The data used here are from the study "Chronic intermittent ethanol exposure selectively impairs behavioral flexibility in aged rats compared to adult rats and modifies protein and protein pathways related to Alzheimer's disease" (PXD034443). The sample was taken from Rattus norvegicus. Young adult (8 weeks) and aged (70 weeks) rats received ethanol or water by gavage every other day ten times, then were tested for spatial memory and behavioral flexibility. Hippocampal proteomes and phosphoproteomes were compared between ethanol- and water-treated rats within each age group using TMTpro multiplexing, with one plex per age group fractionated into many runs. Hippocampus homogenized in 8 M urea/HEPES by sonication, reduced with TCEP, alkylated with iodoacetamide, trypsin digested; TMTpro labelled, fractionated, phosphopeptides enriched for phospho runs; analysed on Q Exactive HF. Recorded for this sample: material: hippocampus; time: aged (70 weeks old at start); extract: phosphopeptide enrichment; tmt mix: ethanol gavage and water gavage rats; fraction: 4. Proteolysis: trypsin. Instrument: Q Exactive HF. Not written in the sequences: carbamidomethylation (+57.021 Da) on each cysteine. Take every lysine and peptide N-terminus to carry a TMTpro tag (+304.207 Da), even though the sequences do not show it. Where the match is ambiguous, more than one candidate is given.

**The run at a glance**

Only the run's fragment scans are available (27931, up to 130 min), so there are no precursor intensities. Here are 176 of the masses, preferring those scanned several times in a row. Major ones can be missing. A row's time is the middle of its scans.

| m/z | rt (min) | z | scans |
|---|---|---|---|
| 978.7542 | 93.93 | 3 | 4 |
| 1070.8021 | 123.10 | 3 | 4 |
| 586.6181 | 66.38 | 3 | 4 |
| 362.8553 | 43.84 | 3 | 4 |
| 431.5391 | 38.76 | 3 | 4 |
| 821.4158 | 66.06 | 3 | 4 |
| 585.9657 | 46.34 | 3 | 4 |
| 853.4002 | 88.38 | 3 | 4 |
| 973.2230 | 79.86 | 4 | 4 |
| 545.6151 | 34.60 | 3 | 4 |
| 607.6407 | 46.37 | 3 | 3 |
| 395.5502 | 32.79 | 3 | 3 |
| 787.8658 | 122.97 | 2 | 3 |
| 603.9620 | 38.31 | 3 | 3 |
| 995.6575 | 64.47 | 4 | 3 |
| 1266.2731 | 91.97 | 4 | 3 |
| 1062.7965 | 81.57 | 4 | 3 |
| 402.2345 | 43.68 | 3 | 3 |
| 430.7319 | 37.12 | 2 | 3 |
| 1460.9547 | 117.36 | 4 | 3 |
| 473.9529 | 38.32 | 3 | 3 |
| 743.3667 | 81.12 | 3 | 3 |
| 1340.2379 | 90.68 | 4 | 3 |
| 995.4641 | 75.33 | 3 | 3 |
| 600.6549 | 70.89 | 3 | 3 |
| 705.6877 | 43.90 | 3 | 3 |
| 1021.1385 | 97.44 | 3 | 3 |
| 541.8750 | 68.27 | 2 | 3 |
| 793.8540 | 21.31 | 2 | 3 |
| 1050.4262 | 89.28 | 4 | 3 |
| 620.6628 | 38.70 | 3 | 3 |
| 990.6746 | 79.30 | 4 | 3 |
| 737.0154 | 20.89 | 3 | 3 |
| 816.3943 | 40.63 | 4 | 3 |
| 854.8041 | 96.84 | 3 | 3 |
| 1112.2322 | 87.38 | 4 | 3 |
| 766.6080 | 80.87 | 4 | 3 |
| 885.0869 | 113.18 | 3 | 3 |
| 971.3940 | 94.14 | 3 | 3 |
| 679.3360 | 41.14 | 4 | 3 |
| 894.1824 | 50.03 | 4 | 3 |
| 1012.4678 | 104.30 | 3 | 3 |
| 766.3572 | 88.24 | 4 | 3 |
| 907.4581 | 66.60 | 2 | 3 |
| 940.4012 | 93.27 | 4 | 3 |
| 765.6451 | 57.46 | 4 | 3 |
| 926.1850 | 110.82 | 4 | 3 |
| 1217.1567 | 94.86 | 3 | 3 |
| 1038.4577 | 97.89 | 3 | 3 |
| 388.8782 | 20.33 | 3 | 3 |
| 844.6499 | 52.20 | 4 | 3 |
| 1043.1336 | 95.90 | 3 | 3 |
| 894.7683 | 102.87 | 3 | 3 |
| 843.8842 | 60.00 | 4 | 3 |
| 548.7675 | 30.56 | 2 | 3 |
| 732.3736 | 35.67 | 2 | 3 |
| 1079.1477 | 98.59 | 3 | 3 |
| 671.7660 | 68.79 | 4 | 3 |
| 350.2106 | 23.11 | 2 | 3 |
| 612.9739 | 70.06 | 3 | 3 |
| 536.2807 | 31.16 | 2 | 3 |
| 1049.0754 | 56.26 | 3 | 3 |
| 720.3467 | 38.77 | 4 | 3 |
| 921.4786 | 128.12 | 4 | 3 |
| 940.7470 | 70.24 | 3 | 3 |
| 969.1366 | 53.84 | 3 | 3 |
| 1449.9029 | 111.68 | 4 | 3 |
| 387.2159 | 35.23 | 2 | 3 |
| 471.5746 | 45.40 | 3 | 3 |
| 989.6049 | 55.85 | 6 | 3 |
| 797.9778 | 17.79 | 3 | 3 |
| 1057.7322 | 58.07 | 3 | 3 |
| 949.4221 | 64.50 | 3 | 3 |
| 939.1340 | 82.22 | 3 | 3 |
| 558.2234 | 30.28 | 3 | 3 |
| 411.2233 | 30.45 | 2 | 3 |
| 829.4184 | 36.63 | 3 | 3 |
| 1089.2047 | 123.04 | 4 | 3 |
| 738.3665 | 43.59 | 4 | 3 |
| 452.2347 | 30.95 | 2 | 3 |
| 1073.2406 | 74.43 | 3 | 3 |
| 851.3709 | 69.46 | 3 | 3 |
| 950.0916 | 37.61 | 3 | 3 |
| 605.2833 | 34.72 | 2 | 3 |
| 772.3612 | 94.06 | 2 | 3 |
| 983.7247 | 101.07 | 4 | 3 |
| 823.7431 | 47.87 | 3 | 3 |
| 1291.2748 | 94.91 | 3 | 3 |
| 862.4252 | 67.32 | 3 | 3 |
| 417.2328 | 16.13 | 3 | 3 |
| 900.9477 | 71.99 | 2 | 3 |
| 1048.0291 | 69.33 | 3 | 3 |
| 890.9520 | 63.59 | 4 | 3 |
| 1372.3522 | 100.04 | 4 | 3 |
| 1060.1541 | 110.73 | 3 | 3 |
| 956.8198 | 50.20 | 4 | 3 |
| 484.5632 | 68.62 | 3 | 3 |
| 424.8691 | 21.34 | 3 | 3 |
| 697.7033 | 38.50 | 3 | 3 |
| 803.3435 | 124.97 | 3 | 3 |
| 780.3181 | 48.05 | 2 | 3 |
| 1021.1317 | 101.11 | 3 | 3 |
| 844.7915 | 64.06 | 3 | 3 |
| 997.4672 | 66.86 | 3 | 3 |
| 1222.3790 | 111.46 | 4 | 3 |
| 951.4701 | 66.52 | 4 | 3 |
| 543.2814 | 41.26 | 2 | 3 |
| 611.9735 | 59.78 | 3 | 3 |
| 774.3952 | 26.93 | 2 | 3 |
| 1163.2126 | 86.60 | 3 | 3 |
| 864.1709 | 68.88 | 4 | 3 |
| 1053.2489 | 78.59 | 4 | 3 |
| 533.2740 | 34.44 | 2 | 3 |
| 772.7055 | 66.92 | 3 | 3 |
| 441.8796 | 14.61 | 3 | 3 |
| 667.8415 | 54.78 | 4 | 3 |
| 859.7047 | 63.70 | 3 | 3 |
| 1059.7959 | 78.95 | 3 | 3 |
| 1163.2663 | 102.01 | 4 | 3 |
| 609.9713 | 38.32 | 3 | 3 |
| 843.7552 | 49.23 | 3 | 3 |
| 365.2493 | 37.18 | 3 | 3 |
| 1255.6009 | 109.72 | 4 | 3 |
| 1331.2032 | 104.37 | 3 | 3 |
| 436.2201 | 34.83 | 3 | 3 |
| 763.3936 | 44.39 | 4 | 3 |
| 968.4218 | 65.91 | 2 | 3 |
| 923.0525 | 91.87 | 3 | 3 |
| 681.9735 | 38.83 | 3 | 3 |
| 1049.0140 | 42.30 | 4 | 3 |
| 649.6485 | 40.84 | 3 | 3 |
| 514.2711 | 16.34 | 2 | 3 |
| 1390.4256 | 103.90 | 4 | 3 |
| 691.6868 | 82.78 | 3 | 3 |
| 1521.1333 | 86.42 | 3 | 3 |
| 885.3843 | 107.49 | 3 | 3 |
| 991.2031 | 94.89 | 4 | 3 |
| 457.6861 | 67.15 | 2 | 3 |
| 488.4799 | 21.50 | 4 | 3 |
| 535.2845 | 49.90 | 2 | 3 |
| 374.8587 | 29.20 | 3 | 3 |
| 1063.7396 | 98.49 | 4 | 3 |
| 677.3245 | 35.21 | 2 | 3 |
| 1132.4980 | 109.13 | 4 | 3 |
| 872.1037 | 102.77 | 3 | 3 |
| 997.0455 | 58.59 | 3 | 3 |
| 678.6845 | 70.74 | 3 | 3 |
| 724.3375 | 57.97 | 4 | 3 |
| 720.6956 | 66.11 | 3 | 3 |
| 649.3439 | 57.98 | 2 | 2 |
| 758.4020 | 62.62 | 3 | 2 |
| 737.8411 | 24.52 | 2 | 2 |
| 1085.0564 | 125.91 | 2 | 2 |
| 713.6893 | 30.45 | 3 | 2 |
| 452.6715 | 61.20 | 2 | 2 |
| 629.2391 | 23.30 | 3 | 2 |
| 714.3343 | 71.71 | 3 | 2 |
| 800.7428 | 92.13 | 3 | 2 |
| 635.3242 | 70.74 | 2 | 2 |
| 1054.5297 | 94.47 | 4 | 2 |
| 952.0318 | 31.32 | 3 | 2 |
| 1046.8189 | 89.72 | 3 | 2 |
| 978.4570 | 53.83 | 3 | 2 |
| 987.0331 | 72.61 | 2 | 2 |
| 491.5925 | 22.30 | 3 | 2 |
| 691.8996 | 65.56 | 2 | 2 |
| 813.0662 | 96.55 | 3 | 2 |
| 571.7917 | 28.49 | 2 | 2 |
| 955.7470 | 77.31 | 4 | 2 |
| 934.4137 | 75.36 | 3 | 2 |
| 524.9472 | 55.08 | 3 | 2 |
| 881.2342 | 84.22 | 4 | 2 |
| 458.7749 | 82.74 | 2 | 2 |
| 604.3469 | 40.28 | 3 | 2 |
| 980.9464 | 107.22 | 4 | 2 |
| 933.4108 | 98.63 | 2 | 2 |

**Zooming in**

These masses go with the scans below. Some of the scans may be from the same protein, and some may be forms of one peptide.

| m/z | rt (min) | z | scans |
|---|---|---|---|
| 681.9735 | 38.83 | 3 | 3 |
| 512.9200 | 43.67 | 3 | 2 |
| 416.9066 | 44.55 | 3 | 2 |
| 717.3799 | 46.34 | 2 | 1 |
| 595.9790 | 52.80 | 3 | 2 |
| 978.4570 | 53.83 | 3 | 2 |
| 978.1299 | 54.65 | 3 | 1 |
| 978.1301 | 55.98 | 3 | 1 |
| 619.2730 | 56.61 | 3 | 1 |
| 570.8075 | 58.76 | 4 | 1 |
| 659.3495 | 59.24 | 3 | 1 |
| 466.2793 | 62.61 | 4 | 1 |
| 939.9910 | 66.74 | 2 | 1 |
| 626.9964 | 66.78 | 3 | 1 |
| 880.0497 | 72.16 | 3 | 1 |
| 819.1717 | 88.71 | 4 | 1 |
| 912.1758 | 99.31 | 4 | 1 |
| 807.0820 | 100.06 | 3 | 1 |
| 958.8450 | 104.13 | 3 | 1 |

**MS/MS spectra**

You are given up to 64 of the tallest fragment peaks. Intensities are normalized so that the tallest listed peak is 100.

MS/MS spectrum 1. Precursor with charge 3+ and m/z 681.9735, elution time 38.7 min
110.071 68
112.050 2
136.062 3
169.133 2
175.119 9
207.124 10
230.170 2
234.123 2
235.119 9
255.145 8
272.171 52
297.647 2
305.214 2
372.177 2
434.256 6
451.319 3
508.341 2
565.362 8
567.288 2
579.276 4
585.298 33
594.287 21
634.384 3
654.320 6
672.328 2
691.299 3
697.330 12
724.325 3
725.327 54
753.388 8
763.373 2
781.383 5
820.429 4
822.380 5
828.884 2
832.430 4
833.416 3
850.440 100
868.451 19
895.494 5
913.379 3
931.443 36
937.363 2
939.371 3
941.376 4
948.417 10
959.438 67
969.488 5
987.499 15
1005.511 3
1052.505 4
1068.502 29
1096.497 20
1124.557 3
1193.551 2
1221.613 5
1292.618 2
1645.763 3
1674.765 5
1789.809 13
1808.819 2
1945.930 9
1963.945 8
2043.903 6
Interpretation: ECMPHHPVS[+79.9663]PSEPR (99%)
Peak labels:
175.119,y1
272.171,y2
585.298,y5
948.417,y8
434.256,b1
594.287,b2
725.327,b3
822.380,b4
959.438,b5
1096.497,b6
1193.551,b7
1292.618,b8
255.145,y2-NH3
567.288,y5-H2O
654.320,y6-H3PO4
753.388,y7-H3PO4
850.440,y8-H3PO4
987.499,y9-H3PO4
1124.557,y10-H3PO4
1221.613,y11-H3PO4
1674.765,b12-H3PO4
697.330,a3
931.443,a5
1068.502,a6
2043.903,parent
207.124,int(PH-CO)
235.119,int(PH)
372.177,int(PHH)
110.071,imm(H)
305.214,intact tag

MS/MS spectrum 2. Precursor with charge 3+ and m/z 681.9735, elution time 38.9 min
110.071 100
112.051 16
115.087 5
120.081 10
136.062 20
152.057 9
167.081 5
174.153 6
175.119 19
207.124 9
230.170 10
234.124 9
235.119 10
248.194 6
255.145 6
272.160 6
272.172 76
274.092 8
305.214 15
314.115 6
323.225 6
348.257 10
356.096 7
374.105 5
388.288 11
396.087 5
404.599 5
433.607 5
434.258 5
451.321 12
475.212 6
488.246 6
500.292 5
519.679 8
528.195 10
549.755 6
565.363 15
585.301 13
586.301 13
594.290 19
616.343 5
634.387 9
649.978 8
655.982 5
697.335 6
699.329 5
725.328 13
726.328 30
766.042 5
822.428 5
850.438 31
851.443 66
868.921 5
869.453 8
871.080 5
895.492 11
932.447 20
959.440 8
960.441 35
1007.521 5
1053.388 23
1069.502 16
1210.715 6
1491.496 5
Same precursor as scan 1 and at about the same time. The peaks in common include that scan's b1, b2, b3, b5, y1, y2 and y5.
Interpretation: ECMPHHPVS[+79.9663]PSEPR (99%)
Peak labels:
175.119,y1
272.172,y2
488.246,y4
585.301,y5
434.258,b1
594.290,b2
725.328,b3
959.440,b5
255.145,y2-NH3
850.438,y8-H3PO4
697.335,a3
110.071,imm(H)
305.214,intact tag

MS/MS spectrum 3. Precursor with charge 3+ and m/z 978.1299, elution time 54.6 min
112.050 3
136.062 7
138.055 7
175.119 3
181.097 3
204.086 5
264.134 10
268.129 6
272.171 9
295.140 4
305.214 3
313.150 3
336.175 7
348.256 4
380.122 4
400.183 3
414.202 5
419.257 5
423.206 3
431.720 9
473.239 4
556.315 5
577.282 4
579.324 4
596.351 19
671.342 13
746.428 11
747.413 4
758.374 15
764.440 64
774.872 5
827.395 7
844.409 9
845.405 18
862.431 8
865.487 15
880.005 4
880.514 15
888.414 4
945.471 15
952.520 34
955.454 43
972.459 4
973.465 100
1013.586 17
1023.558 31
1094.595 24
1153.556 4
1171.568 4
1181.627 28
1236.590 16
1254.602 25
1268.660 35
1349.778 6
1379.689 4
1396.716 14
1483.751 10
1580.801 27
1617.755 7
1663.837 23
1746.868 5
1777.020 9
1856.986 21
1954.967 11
Interpretation: NHDSSQPTT[+79.9663]PSQSSAASTPAPNLPR (95%); else NHDSSQPT[+79.9663]TPSQSSAASTPAPNLPR (5%)
Positional isomers that this scan does not fully resolve.
Peak labels, taking the likeliest candidate:
175.119,y1
272.171,y2
596.351,y5
764.440,y7
865.487,y8
952.520,y9
1023.558,y10
1094.595,y11
1181.627,y12
1268.660,y13
1396.716,y14
1483.751,y15
1580.801,y16
419.257,b1
556.315,b2
671.342,b3
336.175,b3 2+
758.374,b4
845.405,b5
423.206,b5 2+
973.465,b6
1171.568,b8
579.324,y5-NH3
747.413,y7-NH3
1379.689,y14-NH3
1663.837,y17-H3PO4
827.395,b5-H2O
414.202,b5-H2O 2+
955.454,b6-H2O
1153.556,b8-H2O
577.282,b8-H2O 2+
1254.602,b9-H3PO4
945.471,parent-H3PO4 3+
972.459,parent-NH3 3+
295.140,int(SQP-H2O)
313.150,int(SQP)
380.122,int(PTT[+79.9663])
400.183,int(SSQP)
305.214,intact tag

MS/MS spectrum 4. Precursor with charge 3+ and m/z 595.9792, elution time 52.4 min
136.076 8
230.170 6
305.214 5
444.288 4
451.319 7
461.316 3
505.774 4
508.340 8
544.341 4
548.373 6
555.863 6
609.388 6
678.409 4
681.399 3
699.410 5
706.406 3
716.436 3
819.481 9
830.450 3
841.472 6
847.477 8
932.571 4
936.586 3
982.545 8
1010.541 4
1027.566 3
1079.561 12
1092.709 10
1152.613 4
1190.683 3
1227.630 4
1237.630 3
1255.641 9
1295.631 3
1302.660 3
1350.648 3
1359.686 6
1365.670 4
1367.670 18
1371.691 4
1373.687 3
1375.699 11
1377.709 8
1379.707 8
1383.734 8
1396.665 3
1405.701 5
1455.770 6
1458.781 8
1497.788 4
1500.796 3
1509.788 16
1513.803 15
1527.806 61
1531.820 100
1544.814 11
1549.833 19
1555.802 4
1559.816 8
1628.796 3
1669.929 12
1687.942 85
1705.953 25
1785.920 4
Interpretation: RPASMYS[+79.9663]TGK (90%)
Peak labels:
451.319,y1
508.340,y2
609.388,y3
461.316,b1
716.436,b4
847.477,b5
1010.541,b6
505.774,b6 2+
678.409,y4-H3PO4
841.472,y5-H3PO4
1227.630,y9-H3PO4
699.410,b4-NH3
830.450,b5-NH3
1079.561,b7-H3PO4
1237.630,b9-H3PO4
819.481,a5
982.545,a6
1785.920,parent
136.076,imm(Y)
305.214,intact tag

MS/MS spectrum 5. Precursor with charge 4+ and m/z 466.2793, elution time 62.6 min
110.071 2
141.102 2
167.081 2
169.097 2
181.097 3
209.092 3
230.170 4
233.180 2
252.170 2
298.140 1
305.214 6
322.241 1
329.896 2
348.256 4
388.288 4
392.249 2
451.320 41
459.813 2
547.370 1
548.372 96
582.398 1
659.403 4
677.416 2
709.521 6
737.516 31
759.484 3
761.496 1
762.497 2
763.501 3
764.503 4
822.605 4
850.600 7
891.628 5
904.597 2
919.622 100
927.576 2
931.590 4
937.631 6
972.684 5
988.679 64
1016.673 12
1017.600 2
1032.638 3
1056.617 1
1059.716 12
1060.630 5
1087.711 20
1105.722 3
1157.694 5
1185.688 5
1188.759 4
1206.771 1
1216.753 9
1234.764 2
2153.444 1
Interpretation: KLS[+79.9663]PAEPK (99%)
Peak labels:
451.320,y1
548.372,y2
677.416,y3
737.516,b1
850.600,b2
1017.600,b3
1185.688,b5
659.403,y3-H2O
919.622,b3-H3PO4
1016.673,b4-H3PO4
1087.711,b5-H3PO4
1216.753,b6-H3PO4
709.521,a1
822.605,a2
1157.694,a5
141.102,int(PA-CO)
169.097,int(PA)
298.140,int(PAE)
305.214,intact tag

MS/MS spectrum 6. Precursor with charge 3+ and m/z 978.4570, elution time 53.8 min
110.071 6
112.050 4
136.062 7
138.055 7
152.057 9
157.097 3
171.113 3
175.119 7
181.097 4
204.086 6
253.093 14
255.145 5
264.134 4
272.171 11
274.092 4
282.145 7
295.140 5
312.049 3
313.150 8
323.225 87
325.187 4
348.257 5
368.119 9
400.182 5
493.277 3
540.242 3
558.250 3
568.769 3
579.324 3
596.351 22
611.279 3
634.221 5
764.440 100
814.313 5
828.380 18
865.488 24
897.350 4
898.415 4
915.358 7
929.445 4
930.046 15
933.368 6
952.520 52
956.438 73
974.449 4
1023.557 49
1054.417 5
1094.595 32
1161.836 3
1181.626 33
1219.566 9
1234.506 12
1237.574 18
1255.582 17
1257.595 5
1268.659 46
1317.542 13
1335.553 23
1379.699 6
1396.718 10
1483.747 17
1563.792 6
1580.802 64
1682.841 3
Relative to scan 3, this peptide measures about 0.98 Da heavier. Recurring here: that scan's y9, y10, y11, y12, y13, y14, y15 and y16. Moved by the same mass: scan 3's b6 to 974.449.
Interpretation: N[+0.9840]HDSSQPT[+79.9663]TPSQSSAASTPAPNLPR (85%)
Peak labels:
175.119,y1
272.171,y2
596.351,y5
764.440,y7
865.488,y8
952.520,y9
1023.557,y10
1094.595,y11
1181.626,y12
1268.659,y13
1396.718,y14
1483.747,y15
1580.802,y16
974.449,b6
255.145,y2-NH3
579.324,y5-NH3
1379.699,y14-NH3
828.380,b5-H2O
956.438,b6-H2O
1234.506,b8-H2O
1255.582,b9-H3PO4
1335.553,b9-H2O
253.093,int(HD)
295.140,int(SQP-H2O)
313.150,int(SQP)
325.187,int(PNL)
400.182,int(SSQP)
493.277,int(PAPNL)
558.250,int(PSQSSA)
110.071,imm(H)

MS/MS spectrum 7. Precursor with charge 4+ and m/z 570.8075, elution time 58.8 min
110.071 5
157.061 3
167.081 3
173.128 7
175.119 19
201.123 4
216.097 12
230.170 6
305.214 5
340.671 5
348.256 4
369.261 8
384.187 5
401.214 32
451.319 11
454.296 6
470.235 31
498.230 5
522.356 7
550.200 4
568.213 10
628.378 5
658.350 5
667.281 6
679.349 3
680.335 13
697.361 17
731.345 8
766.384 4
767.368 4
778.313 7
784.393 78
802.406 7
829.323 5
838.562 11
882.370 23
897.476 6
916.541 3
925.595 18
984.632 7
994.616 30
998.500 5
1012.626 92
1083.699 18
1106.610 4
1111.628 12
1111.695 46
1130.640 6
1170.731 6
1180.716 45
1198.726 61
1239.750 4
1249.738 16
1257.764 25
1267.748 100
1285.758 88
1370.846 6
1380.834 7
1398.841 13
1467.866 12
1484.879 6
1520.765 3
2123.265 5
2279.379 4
Interpretation: KTSSVSSISQVS[+79.9663]PER (99%)
Peak labels:
175.119,y1
401.214,y3
568.213,y4
667.281,y5
882.370,y7
498.230,y8 2+
369.261,b1 2+
838.562,b2
925.595,b3
1012.626,b4
1111.695,b5
1198.726,b6
1285.758,b7
1398.841,b8
384.187,y3-NH3
470.235,y4-H3PO4
550.200,y4-H2O
697.361,y6-H3PO4
778.313,y6-NH3
784.393,y7-H3PO4
897.476,y8-H3PO4
454.296,b3-H2O 2+
994.616,b4-H2O
1180.716,b6-H2O
1267.748,b7-H2O
1380.834,b8-H2O
1467.866,b9-H2O
984.632,a4
1083.699,a5
1170.731,a6
1257.764,a7
1370.846,a8
173.128,int(SI-CO)
201.123,int(SI)
216.097,int(SQ)
305.214,intact tag

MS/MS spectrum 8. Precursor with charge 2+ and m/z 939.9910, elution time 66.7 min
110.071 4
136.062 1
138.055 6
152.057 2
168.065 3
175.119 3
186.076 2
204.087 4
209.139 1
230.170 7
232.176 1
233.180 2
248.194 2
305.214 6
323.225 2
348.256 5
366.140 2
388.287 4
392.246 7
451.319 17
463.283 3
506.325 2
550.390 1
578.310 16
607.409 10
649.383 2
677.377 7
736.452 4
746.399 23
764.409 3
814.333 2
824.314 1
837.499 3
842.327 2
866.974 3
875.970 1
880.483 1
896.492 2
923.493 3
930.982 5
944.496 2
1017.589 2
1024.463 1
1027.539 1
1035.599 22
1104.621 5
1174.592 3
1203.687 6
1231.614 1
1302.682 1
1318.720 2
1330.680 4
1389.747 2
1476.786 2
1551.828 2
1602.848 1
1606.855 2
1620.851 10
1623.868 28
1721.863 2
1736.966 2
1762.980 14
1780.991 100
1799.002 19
Interpretation: SADVS[+79.9663]PTTEGVK (98%)
Peak labels:
451.319,y1
550.390,y2
607.409,y3
736.452,y4
837.499,y5
1035.599,y7
392.246,b1
463.283,b2
578.310,b3
677.377,b4
1017.589,y7-H2O
1104.621,y8-H3PO4
1203.687,y9-H3PO4
1318.720,y10-H3PO4
1389.747,y11-H3PO4
746.399,b5-H3PO4
944.496,b7-H3PO4
1024.463,b7-H2O
1174.592,b9-H3PO4
1231.614,b10-H3PO4
1330.680,b11-H3PO4
649.383,a4
930.982,parent-H2O 2+
305.214,intact tag

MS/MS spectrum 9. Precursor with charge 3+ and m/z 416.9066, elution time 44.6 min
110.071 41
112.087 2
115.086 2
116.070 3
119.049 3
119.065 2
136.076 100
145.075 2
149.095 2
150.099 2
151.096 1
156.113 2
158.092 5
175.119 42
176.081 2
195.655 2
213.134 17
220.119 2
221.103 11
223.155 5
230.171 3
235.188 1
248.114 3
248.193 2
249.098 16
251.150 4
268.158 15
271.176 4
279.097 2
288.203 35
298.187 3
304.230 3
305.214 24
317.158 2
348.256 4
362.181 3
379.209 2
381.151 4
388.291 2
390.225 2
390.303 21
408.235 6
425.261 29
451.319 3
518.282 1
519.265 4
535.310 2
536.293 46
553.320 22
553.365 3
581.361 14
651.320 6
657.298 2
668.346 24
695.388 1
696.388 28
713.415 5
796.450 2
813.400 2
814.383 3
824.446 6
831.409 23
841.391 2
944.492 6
Interpretation: LYDQHIR (99%)
Peak labels:
175.119,y1
288.203,y2
425.261,y3
213.134,y3 2+
553.320,y4
668.346,y5
831.409,y6
581.361,b2
696.388,b3
824.446,b4
158.092,y1-NH3
271.176,y2-NH3
408.235,y3-NH3
535.310,y4-H2O
536.293,y4-NH3
651.320,y5-NH3
813.400,y6-H2O
814.383,y6-NH3
390.303,a1
553.365,a2
796.450,a4
223.155,int(HI-CO)
251.150,int(HI)
279.097,int(YD)
379.209,int(QHI)
381.151,int(DQH)
110.071,imm(H)
112.087,imm(R-NH3)
136.076,imm(Y)
305.214,intact tag

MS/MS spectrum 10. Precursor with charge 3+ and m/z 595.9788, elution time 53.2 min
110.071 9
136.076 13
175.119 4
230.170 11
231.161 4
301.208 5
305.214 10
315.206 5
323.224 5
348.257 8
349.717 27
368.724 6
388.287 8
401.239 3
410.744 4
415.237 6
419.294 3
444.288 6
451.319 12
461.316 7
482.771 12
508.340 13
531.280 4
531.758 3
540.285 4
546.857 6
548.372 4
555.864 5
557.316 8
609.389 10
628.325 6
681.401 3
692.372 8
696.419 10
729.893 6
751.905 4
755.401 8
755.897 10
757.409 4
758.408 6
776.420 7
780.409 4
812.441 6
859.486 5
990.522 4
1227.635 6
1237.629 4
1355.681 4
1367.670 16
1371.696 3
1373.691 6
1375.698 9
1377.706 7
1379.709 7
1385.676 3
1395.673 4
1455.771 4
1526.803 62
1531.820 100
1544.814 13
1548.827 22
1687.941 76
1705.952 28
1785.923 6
Same precursor as scan 4. A modification may sit on another residue here, which would move the fragments between the two sites. Recurring here: scan 4's b1, y1, y2 and y3.
Interpretation: RPAS[+79.9663]MYSTGK (99%)
Peak labels:
451.319,y1
508.340,y2
609.389,y3
696.419,y4
859.486,y5
990.522,y6
461.316,b1
231.161,b1 2+
315.206,b3 2+
1227.635,y9-H3PO4
349.717,b4-H3PO4 2+
415.237,b5-H3PO4 2+
540.285,b7-H3PO4 2+
1237.629,b9-H3PO4
1785.923,parent
136.076,imm(Y)
305.214,intact tag

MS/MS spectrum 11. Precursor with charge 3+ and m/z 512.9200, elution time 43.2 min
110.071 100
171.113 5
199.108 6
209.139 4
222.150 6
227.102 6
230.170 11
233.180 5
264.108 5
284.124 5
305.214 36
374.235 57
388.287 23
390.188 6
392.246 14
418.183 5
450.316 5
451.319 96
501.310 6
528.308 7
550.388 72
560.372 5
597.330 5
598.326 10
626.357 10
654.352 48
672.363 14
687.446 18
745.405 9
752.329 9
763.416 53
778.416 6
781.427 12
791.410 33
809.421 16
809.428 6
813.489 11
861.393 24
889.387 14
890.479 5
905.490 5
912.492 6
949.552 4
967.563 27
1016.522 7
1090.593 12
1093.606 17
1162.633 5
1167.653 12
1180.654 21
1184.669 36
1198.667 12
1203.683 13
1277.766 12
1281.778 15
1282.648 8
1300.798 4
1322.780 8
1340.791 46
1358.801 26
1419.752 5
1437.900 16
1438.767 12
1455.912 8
Interpretation: S[+79.9663]PGS[+79.9663]GHVK (99%)
Peak labels:
451.319,y1
550.388,y2
687.446,y3
813.489,y5-H3PO4
967.563,y7-H3PO4
528.308,b3-H3PO4
752.329,b5-H3PO4
889.387,b6-H3PO4
110.071,imm(H)
305.214,intact tag

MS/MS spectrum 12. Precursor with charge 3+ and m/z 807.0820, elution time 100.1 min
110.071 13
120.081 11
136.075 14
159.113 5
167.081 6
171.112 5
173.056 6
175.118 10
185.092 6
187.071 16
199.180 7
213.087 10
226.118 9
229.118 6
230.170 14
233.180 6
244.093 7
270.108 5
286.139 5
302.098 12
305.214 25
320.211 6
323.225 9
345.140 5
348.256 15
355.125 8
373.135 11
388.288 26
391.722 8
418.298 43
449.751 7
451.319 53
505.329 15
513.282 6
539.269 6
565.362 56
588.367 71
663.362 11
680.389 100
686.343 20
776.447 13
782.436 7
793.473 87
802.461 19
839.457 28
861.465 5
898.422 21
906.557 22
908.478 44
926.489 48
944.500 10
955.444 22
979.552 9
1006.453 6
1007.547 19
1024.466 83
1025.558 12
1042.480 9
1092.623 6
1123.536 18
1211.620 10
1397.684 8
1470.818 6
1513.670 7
Interpretation: LST[+79.9663]PDGSVADGEILDNK (98%)
Peak labels:
451.319,y1
565.362,y2
680.389,y3
793.473,y4
906.557,y5
1092.623,y7
418.298,b1
505.329,b2
686.343,b3
898.422,b5
955.444,b6
1042.480,b7
1513.670,b12
663.362,y3-NH3
776.447,y4-NH3
588.367,b3-H3PO4
944.500,b7-H3PO4
1024.466,b7-H2O
1123.536,b8-H2O
171.112,int(VA)
173.056,int(DG)
185.092,int(PD-CO)
187.071,int(AD)
213.087,int(PD)
229.118,int(LD)
244.093,int(ADG)
270.108,int(PDG)
286.139,int(VAD)
302.098,int(DGE)
373.135,int(ADGE)
305.214,intact tag

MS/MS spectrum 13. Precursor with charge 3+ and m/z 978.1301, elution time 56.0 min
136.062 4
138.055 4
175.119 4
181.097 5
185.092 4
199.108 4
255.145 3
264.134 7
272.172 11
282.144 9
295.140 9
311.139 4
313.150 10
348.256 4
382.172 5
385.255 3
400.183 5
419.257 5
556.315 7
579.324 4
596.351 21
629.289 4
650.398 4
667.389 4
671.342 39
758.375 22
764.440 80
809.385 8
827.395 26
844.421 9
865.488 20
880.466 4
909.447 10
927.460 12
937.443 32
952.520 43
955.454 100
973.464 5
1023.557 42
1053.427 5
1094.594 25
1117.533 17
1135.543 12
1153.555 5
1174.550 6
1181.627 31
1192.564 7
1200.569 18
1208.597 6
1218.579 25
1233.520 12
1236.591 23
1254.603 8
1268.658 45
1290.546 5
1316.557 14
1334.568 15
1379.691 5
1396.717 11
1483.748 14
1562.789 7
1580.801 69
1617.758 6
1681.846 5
The same precursor as scan 3. A modification may sit on another residue here, which would move the fragments between the two sites. The peaks in common include that scan's y9, y10, y11, y12, y13, y14, y15 and y16.
Interpretation: NHDSS[+79.9663]QPTTPSQSSAASTPAPNLPR (90%)
Peak labels:
175.119,y1
272.172,y2
385.255,y3
596.351,y5
667.389,y6
764.440,y7
865.488,y8
952.520,y9
1023.557,y10
1094.594,y11
1181.627,y12
1268.658,y13
1396.717,y14
1483.748,y15
1580.801,y16
1681.846,y17
419.257,b1
556.315,b2
671.342,b3
758.375,b4
1053.427,b6
255.145,y2-NH3
579.324,y5-NH3
1379.691,y14-NH3
1562.789,y16-H2O
827.395,b5-H3PO4
955.454,b6-H3PO4
1153.555,b8-H3PO4
1233.520,b8-H2O
1254.603,b9-H3PO4
1334.568,b9-H2O
181.097,int(PT-H2O)
185.092,int(PS)
199.108,int(PT)
295.140,int(PSQ-H2O)
313.150,int(PSQ)
400.183,int(PSQS)

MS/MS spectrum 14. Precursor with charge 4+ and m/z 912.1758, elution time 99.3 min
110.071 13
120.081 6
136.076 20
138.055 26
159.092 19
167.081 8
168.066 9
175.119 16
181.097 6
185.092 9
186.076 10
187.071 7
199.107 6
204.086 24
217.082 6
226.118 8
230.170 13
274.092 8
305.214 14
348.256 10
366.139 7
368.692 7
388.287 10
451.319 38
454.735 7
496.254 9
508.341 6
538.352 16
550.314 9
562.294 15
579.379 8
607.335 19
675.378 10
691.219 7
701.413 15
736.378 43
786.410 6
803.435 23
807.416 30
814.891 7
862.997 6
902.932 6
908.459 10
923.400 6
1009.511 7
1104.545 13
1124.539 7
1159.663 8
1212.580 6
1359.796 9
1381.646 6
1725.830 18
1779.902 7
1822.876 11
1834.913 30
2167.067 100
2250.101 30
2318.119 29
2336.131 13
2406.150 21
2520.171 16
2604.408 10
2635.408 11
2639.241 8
Interpretation: GTSGEATTDSST[+79.9663]PSTRPPPGSWWDQLTQASR (55%); else GTSGEATTDSS[+79.9663]TPSTRPPPGSWWDQLTQASR (25%); else GTSGEATTDS[+79.9663]STPSTRPPPGSWWDQLTQASR (15%)
Positional isomers that this scan does not fully resolve.
Peak labels, taking the likeliest candidate:
175.119,y1
562.294,y5
675.378,y6
803.435,y7
1104.545,y9
814.891,y14 2+
1725.830,y15
2167.067,y19
550.314,b3
607.335,b4
736.378,b5
807.416,b6
908.459,b7
1009.511,b8
1124.539,b9
786.410,y7-NH3
2250.101,y20-H3PO4
1212.580,y22-H3PO4 2+
1381.646,b12-H3PO4
1822.876,b16-H3PO4
167.081,int(PS-H2O)
185.092,int(PS)
187.071,int(GE)
217.082,int(TD)
159.092,imm(W)
305.214,intact tag

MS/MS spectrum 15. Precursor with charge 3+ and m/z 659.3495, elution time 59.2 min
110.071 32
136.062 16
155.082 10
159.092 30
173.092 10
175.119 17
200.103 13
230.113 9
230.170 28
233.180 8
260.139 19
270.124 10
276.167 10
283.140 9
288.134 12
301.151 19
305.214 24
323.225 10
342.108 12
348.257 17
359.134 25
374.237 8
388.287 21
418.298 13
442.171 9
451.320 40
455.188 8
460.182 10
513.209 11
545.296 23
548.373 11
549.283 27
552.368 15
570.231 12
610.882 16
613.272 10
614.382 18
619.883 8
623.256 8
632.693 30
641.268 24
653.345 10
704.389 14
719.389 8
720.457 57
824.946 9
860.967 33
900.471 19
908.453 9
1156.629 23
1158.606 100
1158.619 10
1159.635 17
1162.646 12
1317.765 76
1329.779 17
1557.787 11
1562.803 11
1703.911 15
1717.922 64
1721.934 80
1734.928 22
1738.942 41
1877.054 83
Interpretation: EDLGVRDS[+79.9663]PATK (99%)
Peak labels:
451.320,y1
552.368,y2
720.457,y4
549.283,b2
719.389,b4
545.296,b7 2+
1329.779,y10-H3PO4
653.345,parent-H2O 3+
305.214,intact tag

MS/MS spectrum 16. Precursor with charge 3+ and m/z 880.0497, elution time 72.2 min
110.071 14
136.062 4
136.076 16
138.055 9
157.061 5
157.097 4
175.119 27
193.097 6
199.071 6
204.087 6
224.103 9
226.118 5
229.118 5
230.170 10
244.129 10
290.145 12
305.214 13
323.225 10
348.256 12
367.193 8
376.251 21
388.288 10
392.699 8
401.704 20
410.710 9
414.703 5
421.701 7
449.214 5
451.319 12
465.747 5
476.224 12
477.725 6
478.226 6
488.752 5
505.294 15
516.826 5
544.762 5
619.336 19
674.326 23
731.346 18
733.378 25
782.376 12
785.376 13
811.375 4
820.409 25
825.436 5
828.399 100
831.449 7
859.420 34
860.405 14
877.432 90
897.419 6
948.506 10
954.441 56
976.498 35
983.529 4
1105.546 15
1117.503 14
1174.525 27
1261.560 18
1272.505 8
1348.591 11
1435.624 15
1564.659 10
Interpretation: AENNSGVESSSGYGS[+79.9663]PGPTWDR (99%)
Peak labels:
175.119,y1
290.145,y2
476.224,y3
674.326,y5
731.346,y6
828.399,y7
414.703,y7 2+
1272.505,y11
376.251,b1
505.294,b2
619.336,b3
733.378,b4
820.409,b5
877.432,b6
976.498,b7
1105.546,b8
811.375,y7-NH3
897.419,y8-H3PO4
449.214,y8-H3PO4 2+
954.441,y9-H3PO4
477.725,y9-H3PO4 2+
1117.503,y10-H3PO4
1174.525,y11-H3PO4
1261.560,y12-H3PO4
1348.591,y13-H3PO4
1435.624,y14-H3PO4
1564.659,y15-H3PO4
859.420,b6-H2O
860.405,b6-NH3
348.256,a1
948.506,a7
157.097,int(GV)
226.118,int(SGV-H2O)
229.118,int(VE)
244.129,int(SGV)
136.076,imm(Y)
305.214,intact tag
478.226,y9-H3PO4 2+ M+1

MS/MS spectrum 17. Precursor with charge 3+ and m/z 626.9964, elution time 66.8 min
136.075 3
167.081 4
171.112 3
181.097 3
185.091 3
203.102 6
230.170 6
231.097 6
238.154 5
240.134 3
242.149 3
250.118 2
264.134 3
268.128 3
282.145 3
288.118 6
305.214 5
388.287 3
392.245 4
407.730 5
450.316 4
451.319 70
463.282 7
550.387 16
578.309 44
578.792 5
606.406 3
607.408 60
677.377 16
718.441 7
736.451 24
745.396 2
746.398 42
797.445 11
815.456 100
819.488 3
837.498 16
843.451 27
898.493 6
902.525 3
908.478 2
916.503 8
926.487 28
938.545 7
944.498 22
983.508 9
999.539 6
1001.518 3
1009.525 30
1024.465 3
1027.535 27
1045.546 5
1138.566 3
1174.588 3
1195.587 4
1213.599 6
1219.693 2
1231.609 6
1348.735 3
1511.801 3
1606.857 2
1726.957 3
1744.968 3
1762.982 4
Same neutral mass as scan 8, at another charge and at about the same time. The peaks in common include that scan's b2, b3, b4, y1, y2, y3, y4 and y5.
Interpretation: SADVS[+79.9663]PTTEGVK (99%)
Peak labels:
451.319,y1
550.387,y2
607.408,y3
736.451,y4
837.498,y5
938.545,y6
392.245,b1
463.282,b2
578.309,b3
677.377,b4
718.441,y4-H2O
819.488,y5-H2O
746.398,b5-H3PO4
843.451,b6-H3PO4
944.498,b7-H3PO4
1024.465,b7-H2O
1045.546,b8-H3PO4
1174.588,b9-H3PO4
1231.609,b10-H3PO4
185.091,int(TT-H2O)
203.102,int(TT)
231.097,int(TE)
288.118,int(TEG)
305.214,intact tag

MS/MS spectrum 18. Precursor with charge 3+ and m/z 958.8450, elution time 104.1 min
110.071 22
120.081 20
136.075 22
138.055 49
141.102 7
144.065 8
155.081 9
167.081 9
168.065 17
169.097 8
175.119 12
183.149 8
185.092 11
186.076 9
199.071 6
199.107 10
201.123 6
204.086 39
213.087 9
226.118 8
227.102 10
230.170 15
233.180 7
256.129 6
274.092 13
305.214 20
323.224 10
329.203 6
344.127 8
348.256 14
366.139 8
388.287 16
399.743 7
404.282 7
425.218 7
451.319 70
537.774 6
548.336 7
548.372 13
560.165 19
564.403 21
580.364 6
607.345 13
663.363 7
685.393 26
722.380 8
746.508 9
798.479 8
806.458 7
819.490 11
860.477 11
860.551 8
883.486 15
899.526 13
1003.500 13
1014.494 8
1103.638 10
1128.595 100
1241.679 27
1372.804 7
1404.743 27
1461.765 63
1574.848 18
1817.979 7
Interpretation: VGSHITGGDIYGIVNENS[+79.9663]LIK (99%)
Peak labels:
451.319,y1
564.403,y2
404.282,b1
548.336,b3
685.393,b4
798.479,b5
399.743,b5 2+
899.526,b6
1128.595,b9
1241.679,b10
1404.743,b11
1461.765,b12
1574.848,b13
746.508,y4-H3PO4
860.551,y5-H3PO4
1103.638,y7-H3PO4
1372.804,y10-H3PO4
722.380,b12-H2O 2+
110.071,imm(H)
136.075,imm(Y)
305.214,intact tag

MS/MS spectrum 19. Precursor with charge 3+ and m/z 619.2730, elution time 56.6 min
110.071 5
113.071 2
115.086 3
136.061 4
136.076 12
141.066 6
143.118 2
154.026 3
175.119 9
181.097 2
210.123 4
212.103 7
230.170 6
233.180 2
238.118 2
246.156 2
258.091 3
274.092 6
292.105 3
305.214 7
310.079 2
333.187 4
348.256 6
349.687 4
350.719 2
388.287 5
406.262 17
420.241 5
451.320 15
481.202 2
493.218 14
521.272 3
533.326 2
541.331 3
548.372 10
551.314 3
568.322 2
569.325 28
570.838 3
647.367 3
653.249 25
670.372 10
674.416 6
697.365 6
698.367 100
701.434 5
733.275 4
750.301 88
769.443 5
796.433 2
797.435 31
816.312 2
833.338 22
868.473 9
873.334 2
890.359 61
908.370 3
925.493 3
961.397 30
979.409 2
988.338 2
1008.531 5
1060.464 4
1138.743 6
Interpretation: TYEVAGT[+79.9663]PCCSAR (99%)
Peak labels:
175.119,y1
246.156,y2
333.187,y3
493.218,y4
653.249,y5
750.301,y6
988.338,y8
406.262,b1
569.325,b2
698.367,b3
797.435,b4
868.473,b5
925.493,b6
733.275,y6-NH3
833.338,y7-H3PO4
890.359,y8-H3PO4
961.397,y9-H3PO4
481.202,y9-H3PO4 2+
1060.464,y10-H3PO4
551.314,b2-H2O
1008.531,b7-H3PO4
541.331,a2
670.372,a3
769.443,a4
258.091,int(PC)
310.079,int(AGT[+79.9663])
136.076,imm(Y)
305.214,intact tag

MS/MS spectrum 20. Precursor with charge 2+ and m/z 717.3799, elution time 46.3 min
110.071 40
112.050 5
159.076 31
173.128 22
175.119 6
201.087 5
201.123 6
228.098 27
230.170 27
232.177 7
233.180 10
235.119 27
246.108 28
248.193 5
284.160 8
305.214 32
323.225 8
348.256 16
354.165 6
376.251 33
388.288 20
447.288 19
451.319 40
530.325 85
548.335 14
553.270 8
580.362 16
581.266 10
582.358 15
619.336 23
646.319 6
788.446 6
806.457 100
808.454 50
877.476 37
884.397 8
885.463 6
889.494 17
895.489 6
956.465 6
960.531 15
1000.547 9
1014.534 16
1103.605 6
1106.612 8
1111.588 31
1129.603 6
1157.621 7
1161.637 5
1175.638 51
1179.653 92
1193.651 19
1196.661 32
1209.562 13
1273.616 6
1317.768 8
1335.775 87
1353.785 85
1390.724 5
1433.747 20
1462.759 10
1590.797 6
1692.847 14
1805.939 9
Interpretation: AAT[+79.9663]PEEK (99%)
Peak labels:
451.319,y1
580.362,y2
806.457,y4
376.251,b1
447.288,b2
788.446,y4-H2O
889.494,y5-H3PO4
960.531,y6-H3PO4
530.325,b3-H3PO4
885.463,b6-H3PO4
348.256,a1
1433.747,parent
305.214,intact tag

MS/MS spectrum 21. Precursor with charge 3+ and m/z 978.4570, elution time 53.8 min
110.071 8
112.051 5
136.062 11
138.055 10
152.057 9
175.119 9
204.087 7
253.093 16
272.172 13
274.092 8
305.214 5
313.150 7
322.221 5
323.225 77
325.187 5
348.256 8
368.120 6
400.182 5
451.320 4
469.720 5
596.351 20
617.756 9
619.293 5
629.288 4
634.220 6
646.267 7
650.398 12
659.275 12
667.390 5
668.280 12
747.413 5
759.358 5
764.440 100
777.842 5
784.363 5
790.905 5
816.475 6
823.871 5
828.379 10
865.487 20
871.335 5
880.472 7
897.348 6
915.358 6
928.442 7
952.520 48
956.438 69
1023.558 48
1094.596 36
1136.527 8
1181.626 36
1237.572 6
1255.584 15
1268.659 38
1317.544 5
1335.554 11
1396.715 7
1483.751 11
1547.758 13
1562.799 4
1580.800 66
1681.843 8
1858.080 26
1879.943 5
Same precursor as scan 6 and at about the same time. A modification may sit on another residue here, which would move the fragments between the two sites. Shared peaks include that scan's y9, y10, y11, y12, y13, y14, y15 and y16.
Interpretation: N[+0.9840]HDS[+79.9663]SQPTTPSQSSAASTPAPNLPR (90%)
Peak labels:
175.119,y1
272.172,y2
596.351,y5
667.390,y6
764.440,y7
865.487,y8
952.520,y9
1023.558,y10
1094.596,y11
1181.626,y12
1268.659,y13
1396.715,y14
1483.751,y15
1580.800,y16
790.905,y16 2+
1681.843,y17
1879.943,y19
747.413,y7-NH3
1562.799,y16-H2O
828.379,b5-H3PO4
956.438,b6-H3PO4
617.756,b8-H2O 2+
1255.584,b9-H3PO4
1335.554,b9-H2O
668.280,b9-H2O 2+
784.363,b12-H3PO4 2+
253.093,int(HD)
313.150,int(SQP)
325.187,int(PNL)
400.182,int(PSQS)
110.071,imm(H)
305.214,intact tag

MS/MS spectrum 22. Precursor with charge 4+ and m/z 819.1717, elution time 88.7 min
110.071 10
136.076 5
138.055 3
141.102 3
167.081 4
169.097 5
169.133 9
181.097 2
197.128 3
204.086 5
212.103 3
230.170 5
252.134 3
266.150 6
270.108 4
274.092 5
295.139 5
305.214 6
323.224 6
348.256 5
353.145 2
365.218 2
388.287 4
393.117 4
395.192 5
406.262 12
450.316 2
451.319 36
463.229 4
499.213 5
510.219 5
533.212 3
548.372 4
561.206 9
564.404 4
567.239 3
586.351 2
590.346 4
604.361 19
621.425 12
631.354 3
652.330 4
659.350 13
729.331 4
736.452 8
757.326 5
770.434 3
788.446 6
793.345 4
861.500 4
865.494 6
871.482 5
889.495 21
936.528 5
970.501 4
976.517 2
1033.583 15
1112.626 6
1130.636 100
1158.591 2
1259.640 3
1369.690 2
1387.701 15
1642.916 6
Interpretation: TPTPSTPGDTQPNT[+79.9663]PAPVPPAEDGIK (99%)
Peak labels:
451.319,y1
564.404,y2
621.425,y3
736.452,y4
865.494,y5
936.528,y6
1033.583,y7
1130.636,y8
406.262,b1
604.361,b3
788.446,b5
889.495,b6
1158.591,b9
1259.640,b10
1387.701,b11
1112.626,y8-H2O
586.351,b3-H2O
770.434,b5-H2O
871.482,b6-H2O
1369.690,b11-H2O
861.500,a6
141.102,int(PA-CO)
169.097,int(PA)
169.133,int(PV-CO)
197.128,int(PV)
212.103,int(PN)
266.150,int(PAP)
270.108,int(PGD)
365.218,int(PAPV)
393.117,int(PNT[+79.9663])
395.192,int(PPAE)
499.213,int(PGDTQ)
510.219,int(PPAED)
561.206,int(PNT[+79.9663]PA)
567.239,int(PPAEDG)
305.214,intact tag

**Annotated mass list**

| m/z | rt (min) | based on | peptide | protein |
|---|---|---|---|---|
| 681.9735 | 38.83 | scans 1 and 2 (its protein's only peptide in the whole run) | ECMPHHPVS[+79.9663]PSEPR | C20h10orf105 (rests on one peptide) |
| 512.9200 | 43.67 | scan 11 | S[+79.9663]PGS[+79.9663]GHVK | Trim2 |
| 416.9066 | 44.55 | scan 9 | LYDQHIR | Trim2 |
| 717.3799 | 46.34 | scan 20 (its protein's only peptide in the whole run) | AAT[+79.9663]PEEK | Unc13a (rests on one peptide) |
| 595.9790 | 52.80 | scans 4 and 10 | RPAS[+79.9663]MYSTGK | Trim2 |
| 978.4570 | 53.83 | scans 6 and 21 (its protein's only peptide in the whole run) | N[+0.9840]HDS[+79.9663]SQPTTPSQSSAASTPAPNLPR | Mvb12b (rests on one peptide) |
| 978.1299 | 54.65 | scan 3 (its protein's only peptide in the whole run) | NHDSSQPTT[+79.9663]PSQSSAASTPAPNLPR (site uncertain) | Mvb12b (rests on one peptide) |
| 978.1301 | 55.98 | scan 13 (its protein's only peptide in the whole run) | NHDSS[+79.9663]QPTTPSQSSAASTPAPNLPR | Mvb12b (rests on one peptide) |
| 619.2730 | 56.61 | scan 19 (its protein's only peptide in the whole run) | TYEVAGT[+79.9663]PCCSAR | Kcnj4 (rests on one peptide) |
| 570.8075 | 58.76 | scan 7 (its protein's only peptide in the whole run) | KTSSVSSISQVS[+79.9663]PER | Pi4ka (rests on one peptide) |
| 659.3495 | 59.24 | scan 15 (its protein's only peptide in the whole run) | EDLGVRDS[+79.9663]PATK | Klhl24 (rests on one peptide) |
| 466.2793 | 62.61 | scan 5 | KLS[+79.9663]PAEPK | Scamp3 |
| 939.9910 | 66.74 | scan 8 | SADVS[+79.9663]PTTEGVK | Trim2 |
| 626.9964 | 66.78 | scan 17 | SADVS[+79.9663]PTTEGVK | Trim2 |
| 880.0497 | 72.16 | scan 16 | AENNSGVESSSGYGS[+79.9663]PGPTWDR | Dhx9 |
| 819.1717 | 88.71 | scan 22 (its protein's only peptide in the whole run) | TPTPSTPGDTQPNT[+79.9663]PAPVPPAEDGIK | Chd4 (rests on one peptide) |
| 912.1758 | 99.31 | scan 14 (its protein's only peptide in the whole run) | GTSGEATTDSST[+79.9663]PSTRPPPGSWWDQLTQASR (site uncertain) | Fdps (rests on one peptide) |
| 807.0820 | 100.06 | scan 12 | LST[+79.9663]PDGSVADGEILDNK | Trim2 |
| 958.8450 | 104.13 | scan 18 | VGSHITGGDIYGIVNENS[+79.9663]LIK | Atp6v1a |

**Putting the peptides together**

- Scans 4, 8, 9, 10, 11, 12 and 17: 5 peptides of Tripartite motif-containing protein 2 (Trim2, D3ZQG6). These scans cover residues 369-385, 407-413, 424-435, 440-447 and 453-462 of its 744 residues.